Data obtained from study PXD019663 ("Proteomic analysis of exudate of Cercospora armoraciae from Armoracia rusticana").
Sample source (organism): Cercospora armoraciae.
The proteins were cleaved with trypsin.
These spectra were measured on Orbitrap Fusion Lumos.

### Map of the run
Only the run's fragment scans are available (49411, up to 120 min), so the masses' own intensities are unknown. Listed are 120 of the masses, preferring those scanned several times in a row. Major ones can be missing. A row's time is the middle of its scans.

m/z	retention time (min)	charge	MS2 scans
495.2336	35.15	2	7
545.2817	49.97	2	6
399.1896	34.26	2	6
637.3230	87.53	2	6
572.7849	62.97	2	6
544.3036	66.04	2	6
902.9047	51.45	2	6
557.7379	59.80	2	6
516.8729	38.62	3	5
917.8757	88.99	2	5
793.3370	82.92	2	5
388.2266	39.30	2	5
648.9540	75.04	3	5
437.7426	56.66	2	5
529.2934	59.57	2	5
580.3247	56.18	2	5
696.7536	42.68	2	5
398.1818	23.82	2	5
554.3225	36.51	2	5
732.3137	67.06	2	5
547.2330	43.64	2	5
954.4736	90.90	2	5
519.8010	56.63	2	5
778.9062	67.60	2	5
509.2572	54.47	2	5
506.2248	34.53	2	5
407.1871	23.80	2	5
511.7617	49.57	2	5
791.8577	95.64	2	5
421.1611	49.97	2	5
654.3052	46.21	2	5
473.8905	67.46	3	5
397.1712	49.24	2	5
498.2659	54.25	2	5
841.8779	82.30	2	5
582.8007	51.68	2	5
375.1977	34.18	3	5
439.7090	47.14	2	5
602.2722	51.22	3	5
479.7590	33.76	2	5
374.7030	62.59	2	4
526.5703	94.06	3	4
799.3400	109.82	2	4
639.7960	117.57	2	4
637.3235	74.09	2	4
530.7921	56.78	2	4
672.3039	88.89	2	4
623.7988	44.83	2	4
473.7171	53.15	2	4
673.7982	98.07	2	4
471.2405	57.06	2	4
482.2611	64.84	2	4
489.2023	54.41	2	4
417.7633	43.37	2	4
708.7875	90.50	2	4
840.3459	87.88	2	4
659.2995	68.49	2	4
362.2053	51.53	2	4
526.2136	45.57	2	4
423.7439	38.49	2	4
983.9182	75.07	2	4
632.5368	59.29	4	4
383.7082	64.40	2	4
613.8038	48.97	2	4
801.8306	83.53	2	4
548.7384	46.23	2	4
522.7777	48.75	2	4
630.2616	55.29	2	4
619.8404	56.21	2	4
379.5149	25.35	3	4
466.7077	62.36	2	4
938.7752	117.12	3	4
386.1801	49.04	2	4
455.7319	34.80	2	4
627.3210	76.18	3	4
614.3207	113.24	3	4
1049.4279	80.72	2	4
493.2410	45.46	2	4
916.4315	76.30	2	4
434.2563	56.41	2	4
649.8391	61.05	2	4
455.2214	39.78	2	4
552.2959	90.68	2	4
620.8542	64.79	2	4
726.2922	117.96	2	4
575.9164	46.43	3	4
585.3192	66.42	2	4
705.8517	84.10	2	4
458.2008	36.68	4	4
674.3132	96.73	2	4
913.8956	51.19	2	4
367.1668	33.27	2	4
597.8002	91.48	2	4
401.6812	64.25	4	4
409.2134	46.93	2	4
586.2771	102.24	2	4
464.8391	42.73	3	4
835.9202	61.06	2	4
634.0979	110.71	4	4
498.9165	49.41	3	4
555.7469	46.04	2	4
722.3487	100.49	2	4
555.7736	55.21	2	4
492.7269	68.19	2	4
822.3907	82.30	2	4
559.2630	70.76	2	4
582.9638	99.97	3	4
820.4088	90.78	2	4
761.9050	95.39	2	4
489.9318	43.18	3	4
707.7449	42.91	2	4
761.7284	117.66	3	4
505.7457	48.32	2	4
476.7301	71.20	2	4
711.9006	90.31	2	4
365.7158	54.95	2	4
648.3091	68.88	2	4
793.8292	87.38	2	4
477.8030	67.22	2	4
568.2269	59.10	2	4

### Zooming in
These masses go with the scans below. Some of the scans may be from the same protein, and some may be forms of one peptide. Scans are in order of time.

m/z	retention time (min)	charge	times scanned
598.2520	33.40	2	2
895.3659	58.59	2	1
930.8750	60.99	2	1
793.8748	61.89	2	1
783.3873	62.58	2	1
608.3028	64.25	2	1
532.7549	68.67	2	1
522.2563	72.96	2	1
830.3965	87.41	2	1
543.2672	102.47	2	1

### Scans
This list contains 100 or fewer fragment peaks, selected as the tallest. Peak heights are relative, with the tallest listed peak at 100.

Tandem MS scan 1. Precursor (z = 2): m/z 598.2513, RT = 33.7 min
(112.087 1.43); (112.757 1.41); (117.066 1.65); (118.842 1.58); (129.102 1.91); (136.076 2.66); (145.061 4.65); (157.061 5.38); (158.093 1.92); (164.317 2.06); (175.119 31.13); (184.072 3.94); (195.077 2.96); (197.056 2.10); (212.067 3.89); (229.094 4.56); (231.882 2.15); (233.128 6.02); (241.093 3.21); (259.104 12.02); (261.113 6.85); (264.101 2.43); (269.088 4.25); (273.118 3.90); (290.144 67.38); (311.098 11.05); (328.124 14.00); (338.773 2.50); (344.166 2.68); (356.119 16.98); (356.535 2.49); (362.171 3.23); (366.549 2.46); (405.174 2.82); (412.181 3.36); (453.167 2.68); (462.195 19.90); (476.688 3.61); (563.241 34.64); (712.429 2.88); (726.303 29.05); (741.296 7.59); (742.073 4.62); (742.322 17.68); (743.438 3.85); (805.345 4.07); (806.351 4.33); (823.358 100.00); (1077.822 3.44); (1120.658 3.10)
Best candidate: SGNNPYTGDDR (0.99)
Protein: Cell wall glycoprotein (CKM354_000458700, A0A9P3CK71, Cercospora kikuchii)
Peak identities:
y7	823.36
y2	290.14
y5	563.24
y1	175.12
y6	726.30
y4	462.20
b4-NH3	356.12
b3	259.10
b2	145.06
int NN	229.09
y7-H2O	805.35
y2-NH3	273.12
y7++	412.18
int PYT	362.17
b3-H2O	241.09
y3	405.17
imm. Y	136.08
y1-NH3	158.09
a2	117.07
imm. R-NH3	112.09

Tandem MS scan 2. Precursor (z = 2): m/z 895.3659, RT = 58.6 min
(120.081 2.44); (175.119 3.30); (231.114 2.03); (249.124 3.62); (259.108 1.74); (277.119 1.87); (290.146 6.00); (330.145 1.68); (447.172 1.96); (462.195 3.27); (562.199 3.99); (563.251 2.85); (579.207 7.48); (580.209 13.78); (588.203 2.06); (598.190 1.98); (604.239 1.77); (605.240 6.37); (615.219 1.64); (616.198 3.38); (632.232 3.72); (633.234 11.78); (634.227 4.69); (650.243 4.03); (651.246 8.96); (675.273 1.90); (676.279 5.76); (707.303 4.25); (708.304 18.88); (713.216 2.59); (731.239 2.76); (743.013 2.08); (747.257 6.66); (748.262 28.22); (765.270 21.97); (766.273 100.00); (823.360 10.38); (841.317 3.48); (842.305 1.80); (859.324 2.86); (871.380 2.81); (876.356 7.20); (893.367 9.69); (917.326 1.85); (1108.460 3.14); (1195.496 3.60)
Relative to scan 1, this peptide measures about 594.23 Da heavier. Shared peaks include scan 1's y1, y2, y4 and y7.
Best candidate: EFASC[Carbamidomethyl]SGNNPYTGDDR (0.90)
Protein: Cell wall glycoprotein (CKM354_000458700, A0A9P3CK71, Cercospora kikuchii)
Peak identities:
y7	823.36
y2	290.15
a2	249.12
y11	1195.50
y1	175.12
y4	462.20
y10	1108.46
imm. F	120.08
b2	277.12
b2-H2O	259.11
b3-H2O	330.15

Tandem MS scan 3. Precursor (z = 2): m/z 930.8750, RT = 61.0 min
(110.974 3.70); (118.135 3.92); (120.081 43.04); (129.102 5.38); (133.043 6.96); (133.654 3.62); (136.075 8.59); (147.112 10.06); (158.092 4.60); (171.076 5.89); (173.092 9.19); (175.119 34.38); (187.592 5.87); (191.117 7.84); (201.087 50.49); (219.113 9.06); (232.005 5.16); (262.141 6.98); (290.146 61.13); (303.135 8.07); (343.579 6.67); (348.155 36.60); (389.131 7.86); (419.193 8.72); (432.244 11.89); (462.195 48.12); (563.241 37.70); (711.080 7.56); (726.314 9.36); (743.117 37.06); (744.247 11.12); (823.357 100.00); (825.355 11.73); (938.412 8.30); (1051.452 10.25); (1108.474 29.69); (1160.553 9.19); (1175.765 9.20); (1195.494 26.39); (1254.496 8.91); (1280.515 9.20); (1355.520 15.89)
Compared with scan 2, this peptide measures about 71.02 Da heavier. Recurring here: that scan's y1, y2, y4, y7, y10 and y11.
Best candidate: AEFASC[Carbamidomethyl]SGNNPYTGDDR (0.99)
Protein: Cell wall glycoprotein (CKM354_000458700, A0A9P3CK71, Cercospora kikuchii)
Peak identities:
y7	823.36
y2	290.15
b2	201.09
y4	462.20
imm. F	120.08
y5	563.24
b3	348.16
y1	175.12
y10	1108.47
y11	1195.49
y12	1355.52
y9	1051.45
y6	726.31
b12-H2O	1280.52
a2	173.09
int FA	219.11
b4	419.19
imm. Y	136.08
int TGDD	389.13
int FA-CO	191.12
imm. C(cam)	133.04
y1-NH3	158.09

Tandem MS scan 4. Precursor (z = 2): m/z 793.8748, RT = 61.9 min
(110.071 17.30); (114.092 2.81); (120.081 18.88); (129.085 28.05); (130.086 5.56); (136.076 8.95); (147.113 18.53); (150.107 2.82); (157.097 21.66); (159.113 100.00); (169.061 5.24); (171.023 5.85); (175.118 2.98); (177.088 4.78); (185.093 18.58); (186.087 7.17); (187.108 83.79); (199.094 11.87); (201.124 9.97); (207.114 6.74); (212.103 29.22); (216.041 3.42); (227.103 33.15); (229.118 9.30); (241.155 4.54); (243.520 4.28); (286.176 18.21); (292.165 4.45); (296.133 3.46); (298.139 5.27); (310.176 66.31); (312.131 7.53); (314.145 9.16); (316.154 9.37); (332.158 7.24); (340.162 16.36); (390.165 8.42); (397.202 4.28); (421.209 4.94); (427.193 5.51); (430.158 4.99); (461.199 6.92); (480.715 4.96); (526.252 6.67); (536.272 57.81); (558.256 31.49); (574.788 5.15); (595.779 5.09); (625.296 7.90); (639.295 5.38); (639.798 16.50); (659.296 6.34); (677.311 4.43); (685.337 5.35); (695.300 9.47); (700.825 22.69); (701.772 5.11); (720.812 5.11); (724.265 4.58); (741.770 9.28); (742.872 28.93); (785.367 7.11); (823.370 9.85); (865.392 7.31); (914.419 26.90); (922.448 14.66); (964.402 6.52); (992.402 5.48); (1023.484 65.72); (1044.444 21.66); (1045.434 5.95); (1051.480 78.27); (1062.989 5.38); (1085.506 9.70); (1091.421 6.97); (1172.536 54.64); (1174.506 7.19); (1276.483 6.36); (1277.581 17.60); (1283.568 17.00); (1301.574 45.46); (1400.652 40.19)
Best candidate: SVVESYVQHPEYK and a sodium ion in place of a proton (+21.982 Da), position not fixed by the fragments (0.90)
Protein: Peptidase S1 domain-containing protein (CKM354_000888000, A0A9P3CS98, Cercospora kikuchii)
Peak identities:
a2	159.11
b2	187.11
y2	310.18
y9	1172.54
y10	1301.57
y11	1400.65
y4	558.26
y11++	700.83
y1	147.11
b3	286.18
b11	1277.58
imm. H	110.07
y10-H2O	1283.57
y7	922.45
int VE-CO	201.12
y6	823.37
y8	1085.51
y5	695.30
int VE	229.12
imm. Y	136.08
parent-NH3++	785.37
y3	461.20
y1-NH3	130.09
b11++	639.30
b12++	720.81
y2-H2O	292.17
y5-H2O	677.31
b4-H2O	397.20

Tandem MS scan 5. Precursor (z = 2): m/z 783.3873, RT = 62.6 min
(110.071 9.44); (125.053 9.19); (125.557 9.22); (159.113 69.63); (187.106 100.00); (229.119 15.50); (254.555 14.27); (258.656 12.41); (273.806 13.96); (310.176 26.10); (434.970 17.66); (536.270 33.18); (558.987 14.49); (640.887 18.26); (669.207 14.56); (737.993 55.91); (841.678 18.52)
Best candidate: SVVESYVQHPEYK as its M+1 isotope (0.65); other (0.35)
Protein: Peptidase S1 domain-containing protein (CKM354_000888000, A0A9P3CS98, Cercospora kikuchii), if the peptide is right
Peak identities:
b2	187.11
a2	159.11
y4	536.27
y2	310.18
int VE	229.12
imm. H	110.07

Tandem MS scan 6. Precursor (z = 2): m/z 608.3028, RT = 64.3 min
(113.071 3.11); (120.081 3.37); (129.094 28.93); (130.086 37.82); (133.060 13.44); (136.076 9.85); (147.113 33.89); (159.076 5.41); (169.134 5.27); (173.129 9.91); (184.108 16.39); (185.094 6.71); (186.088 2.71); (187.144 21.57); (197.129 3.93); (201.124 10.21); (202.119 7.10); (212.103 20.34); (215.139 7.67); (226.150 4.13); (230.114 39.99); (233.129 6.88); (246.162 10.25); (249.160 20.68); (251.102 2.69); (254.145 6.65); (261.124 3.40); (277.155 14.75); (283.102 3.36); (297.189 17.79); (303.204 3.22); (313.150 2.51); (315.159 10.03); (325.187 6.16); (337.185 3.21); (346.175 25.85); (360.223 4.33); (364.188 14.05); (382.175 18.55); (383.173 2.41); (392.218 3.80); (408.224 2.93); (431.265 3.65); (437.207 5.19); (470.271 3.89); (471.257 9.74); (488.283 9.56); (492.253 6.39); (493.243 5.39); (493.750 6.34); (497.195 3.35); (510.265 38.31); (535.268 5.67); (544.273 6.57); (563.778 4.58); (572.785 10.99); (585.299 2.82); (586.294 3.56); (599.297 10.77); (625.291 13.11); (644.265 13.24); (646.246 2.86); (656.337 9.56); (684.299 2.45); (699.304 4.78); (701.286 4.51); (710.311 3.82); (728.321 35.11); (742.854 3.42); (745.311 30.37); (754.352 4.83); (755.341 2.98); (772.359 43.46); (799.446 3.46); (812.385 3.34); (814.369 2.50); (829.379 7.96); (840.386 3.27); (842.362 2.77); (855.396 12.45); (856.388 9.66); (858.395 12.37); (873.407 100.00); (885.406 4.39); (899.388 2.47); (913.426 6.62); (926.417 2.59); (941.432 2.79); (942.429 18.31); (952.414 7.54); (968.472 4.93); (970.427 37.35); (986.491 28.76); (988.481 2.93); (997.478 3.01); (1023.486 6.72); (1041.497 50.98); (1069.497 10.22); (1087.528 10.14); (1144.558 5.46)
Best candidate: AGTLTFDQGGVK with a sodium ion in place of a proton (+21.982 Da) (unlocalised) (0.90)
Protein: Peptidase S1 domain-containing protein (CKM354_000888000, A0A9P3CS98, Cercospora kikuchii)
Peak identities:
y8	873.41
a11	1041.50
y7	772.36
b3	230.11
y1-NH3	130.09
b10	970.43
b7	728.32
y1	147.11
y9	986.49
int TL-CO	187.14
b3-H2O	212.10
a10	942.43
y6	625.29
y8-H2O	855.40
y11++	572.79
parent-H2O++	599.30
b11	1069.50
y10	1087.53
y5-NH3	471.26
b8	856.39
y5	488.28
int TL	215.14
b10-H2O	952.41
a3	202.12
y10++	544.27
y9++	493.75
b4-H2O	325.19
y10-H2O++	535.27
y11	1144.56
int GT	159.08
y8++	437.21
y9-H2O	968.47
y7-H2O	754.35
y11-H2O++	563.78
y4	360.22
int TL-H2O	197.13
b7-H2O	710.31
imm. F	120.08
y3	303.20
y7-NH3	755.34
int QG	186.09
y6++	313.15

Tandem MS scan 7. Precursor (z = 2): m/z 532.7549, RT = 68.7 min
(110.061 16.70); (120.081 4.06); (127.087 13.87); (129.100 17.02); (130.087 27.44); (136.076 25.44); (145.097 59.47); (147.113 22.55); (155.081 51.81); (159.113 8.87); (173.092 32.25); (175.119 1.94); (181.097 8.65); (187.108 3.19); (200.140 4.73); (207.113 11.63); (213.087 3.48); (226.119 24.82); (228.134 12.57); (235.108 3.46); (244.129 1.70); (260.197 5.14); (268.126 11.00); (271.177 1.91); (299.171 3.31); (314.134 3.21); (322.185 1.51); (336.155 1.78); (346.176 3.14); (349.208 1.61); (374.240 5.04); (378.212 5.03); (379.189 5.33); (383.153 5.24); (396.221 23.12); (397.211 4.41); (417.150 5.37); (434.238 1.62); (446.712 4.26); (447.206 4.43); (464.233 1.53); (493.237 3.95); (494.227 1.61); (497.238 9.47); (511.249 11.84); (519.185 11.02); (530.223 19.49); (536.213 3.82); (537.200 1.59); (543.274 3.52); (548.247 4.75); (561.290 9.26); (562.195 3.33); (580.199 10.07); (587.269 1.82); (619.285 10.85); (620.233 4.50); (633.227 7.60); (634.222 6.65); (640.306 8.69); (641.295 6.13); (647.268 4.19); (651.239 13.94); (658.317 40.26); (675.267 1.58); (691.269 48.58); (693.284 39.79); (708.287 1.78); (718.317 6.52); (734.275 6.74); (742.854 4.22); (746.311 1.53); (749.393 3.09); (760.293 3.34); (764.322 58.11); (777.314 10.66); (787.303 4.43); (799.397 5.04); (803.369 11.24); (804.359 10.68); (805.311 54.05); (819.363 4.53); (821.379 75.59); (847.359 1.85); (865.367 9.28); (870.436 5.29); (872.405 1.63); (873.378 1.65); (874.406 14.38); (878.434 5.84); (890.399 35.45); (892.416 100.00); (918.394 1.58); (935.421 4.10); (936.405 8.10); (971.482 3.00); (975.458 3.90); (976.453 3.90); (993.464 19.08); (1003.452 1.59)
Best candidate: ATAYFDNLK plus a sodium ion in place of a proton (+21.982 Da), site not determined (0.90)
Protein: Cell wall glycoprotein (CKM354_000458700, A0A9P3CK71, Cercospora kikuchii)
Peak identities:
y7	892.42
y6	821.38
a2	145.10
b7	805.31
b2-H2O	155.08
b6	691.27
y5	658.32
a8	890.40
b2	173.09
y1-NH3	130.09
imm. Y	136.08
b3-H2O	226.12
y1	147.11
y8	993.46
y7-H2O	874.41
int NL	228.13
y4	511.25
int AY-CO	207.11
y6-H2O	803.37
int AYFD[Cation:Na]	519.19
y6-NH3	804.36
a7	777.31
y8++	497.24
y5-H2O	640.31
y5-NH3	641.30
y2	260.20
y3	374.24
int NL-CO	200.14
b7-H2O	787.30
y7++	446.71
imm. F	120.08
y4-H2O	493.24
y8-H2O M+1	976.45
y8-H2O	975.46
int AY	235.11
int TAY	336.16
b3	244.13
y4-NH3	494.23
b8	918.39

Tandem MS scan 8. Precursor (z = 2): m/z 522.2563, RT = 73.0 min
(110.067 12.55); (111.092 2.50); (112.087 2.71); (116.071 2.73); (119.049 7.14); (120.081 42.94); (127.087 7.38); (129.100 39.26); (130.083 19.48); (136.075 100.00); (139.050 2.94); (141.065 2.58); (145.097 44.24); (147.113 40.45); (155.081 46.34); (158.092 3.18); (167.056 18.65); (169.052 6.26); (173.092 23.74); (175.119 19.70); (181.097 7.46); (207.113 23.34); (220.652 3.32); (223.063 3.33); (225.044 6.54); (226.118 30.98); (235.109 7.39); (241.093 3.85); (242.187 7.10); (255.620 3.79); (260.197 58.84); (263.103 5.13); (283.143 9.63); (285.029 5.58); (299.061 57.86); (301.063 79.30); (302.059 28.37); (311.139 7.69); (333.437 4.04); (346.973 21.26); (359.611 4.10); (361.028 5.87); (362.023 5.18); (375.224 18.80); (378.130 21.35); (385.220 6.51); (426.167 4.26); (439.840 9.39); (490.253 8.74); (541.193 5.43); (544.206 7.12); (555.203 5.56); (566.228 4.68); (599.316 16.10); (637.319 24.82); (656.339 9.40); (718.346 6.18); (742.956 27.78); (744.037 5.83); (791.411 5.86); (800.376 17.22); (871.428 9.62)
Compared with scan 7, the neutral mass is about 21.00 Da lighter. Shared peaks include that scan's b2, y1 and y2. Shifted by that mass: that scan's y4 to 490.25, y5 to 637.32, y6 to 800.38.
Best candidate: ATAYFDN[Deamidated]LK (0.99)
Protein: Cell wall glycoprotein (CKM354_000458700, A0A9P3CK71, Cercospora kikuchii)
Peak identities:
imm. Y	136.08
y2	260.20
b2-H2O	155.08
a2	145.10
imm. F	120.08
y1	147.11
b3-H2O	226.12
y5	637.32
b2	173.09
int AY-CO	207.11
int FDN[Deamidated]	378.13
y3	375.22
y6	800.38
int YF-CO	283.14
y4	490.25
int YF	311.14
int AY	235.11
y2-H2O	242.19
int YFDN[Deamidated]	541.19
int FD	263.10
int YFD	426.17

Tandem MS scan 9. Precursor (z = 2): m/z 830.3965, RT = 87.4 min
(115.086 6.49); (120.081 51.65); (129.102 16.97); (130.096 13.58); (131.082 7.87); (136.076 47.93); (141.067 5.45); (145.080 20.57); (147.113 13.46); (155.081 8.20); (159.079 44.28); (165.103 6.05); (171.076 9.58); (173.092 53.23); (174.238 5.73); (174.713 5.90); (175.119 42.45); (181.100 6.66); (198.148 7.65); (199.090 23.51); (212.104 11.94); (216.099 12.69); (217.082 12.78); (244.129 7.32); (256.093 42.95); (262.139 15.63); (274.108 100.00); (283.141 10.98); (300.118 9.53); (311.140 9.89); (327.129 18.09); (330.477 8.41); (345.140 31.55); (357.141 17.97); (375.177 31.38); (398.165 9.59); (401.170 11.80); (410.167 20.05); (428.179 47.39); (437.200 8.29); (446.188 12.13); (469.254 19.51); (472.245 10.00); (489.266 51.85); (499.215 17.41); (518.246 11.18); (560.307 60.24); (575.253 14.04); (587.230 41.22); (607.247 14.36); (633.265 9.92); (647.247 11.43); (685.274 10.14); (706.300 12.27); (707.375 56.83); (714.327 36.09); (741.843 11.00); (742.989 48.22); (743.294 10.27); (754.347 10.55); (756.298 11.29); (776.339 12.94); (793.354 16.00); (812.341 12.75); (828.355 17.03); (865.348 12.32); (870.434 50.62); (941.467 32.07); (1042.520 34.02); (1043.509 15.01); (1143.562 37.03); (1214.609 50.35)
Best candidate: TGDTAATTAYFDNLAK (0.99)
Protein: Cell wall glycoprotein (CKM354_000458700, A0A9P3CK71, Cercospora kikuchii)
Peak identities:
b3	274.11
y5	560.31
y6	707.38
int TA	173.09
imm. F	120.08
y7	870.43
y11	1214.61
imm. Y	136.08
b5-H2O	428.18
b2	159.08
b3-H2O	256.09
y10	1143.56
y9	1042.52
y8	941.47
int GDTA	345.14
b4-H2O	357.14
b6-H2O	499.22
y1-H2O	129.10
y1	147.11
int DT	217.08
b5	446.19
int YF	311.14
int TTAY	437.20
int TA-H2O	155.08
a2	131.08
int TAA	244.13
b2-H2O	141.07

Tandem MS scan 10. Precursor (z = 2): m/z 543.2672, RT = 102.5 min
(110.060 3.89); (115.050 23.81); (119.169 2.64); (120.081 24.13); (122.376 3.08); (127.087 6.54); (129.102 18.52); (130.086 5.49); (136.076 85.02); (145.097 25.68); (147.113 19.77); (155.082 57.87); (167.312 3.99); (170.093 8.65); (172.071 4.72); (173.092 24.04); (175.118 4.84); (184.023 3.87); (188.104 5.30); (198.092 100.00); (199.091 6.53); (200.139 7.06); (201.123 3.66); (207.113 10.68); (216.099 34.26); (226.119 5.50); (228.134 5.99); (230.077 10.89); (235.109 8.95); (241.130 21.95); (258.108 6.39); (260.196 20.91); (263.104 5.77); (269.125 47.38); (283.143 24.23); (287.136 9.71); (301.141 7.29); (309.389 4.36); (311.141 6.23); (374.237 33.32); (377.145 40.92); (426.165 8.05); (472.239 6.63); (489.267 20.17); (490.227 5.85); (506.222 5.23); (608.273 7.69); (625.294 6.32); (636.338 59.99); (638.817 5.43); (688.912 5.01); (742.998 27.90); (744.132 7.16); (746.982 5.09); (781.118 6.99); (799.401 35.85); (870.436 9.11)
Compared with scan 7, this peptide measures about 21.02 Da heavier. The peaks in common include scan 7's y1, y2 and y3.
Best candidate: [Carbamyl]-ATAYFDNLK (0.90)
Protein: Cell wall glycoprotein (CKM354_000458700, A0A9P3CK71, Cercospora kikuchii)
Peak identities:
imm. Y	136.08
y5	636.34
int TA-H2O	155.08
b3-H2O	269.13
int FDN	377.15
y6	799.40
b2	216.10
y3	374.24
int TA-CO	145.10
int YF-CO	283.14
imm. F	120.08
int TA	173.09
b1	115.05
y2	260.20
y4	489.27
y1	147.11
y1-H2O	129.10
int DN	230.08
int AY-CO	207.11
b3	287.14
y7	870.44
int AY	235.11
int YFD	426.17
int NL-CO	200.14
y4-NH3	472.24
int YF	311.14
int NL	228.13
int FDNL	490.23
int FD	263.10
y1-NH3	130.09
a2	188.10

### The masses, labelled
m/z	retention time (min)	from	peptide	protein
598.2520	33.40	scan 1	SGNNPYTGDDR	Cell wall glycoprotein (A0A9P3CK71)
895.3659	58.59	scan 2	EFASC[Carbamidomethyl]SGNNPYTGDDR	Cell wall glycoprotein (A0A9P3CK71)
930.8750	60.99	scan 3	AEFASC[Carbamidomethyl]SGNNPYTGDDR	Cell wall glycoprotein (A0A9P3CK71)
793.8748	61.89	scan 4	SVVESYVQHPEYK with a sodium ion in place of a proton (+21.982 Da) (unlocalised)	Peptidase S1 domain-containing protein (A0A9P3CS98)
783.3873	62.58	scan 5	SVVESYVQHPEYK as its M+1 isotope (uncertain)	Peptidase S1 domain-containing protein (A0A9P3CS98), if the peptide is right
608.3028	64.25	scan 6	AGTLTFDQGGVK with a sodium ion in place of a proton (+21.982 Da) (unlocalised)	Peptidase S1 domain-containing protein (A0A9P3CS98)
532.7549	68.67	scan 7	ATAYFDNLK and a sodium ion in place of a proton (+21.982 Da), position not fixed by the fragments	Cell wall glycoprotein (A0A9P3CK71)
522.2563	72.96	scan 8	ATAYFDN[Deamidated]LK	Cell wall glycoprotein (A0A9P3CK71)
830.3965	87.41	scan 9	TGDTAATTAYFDNLAK	Cell wall glycoprotein (A0A9P3CK71)
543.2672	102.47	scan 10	[Carbamyl]-ATAYFDNLK	Cell wall glycoprotein (A0A9P3CK71)

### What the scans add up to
- Scans 1, 2, 3, 7, 8, 9 and 10: 5 peptides of Cell wall glycoprotein (CKM354_000458700, A0A9P3CK71, Cercospora kikuchii). These scans cover residues 151-159, 207-223 and 299-314 of its 371 residues.
- Scans 4 and 6: 2 peptides of Peptidase S1 domain-containing protein (CKM354_000888000, A0A9P3CS98, Cercospora kikuchii). These scans cover residues 86-110 of its 255 residues. Scan 5 may belong here too.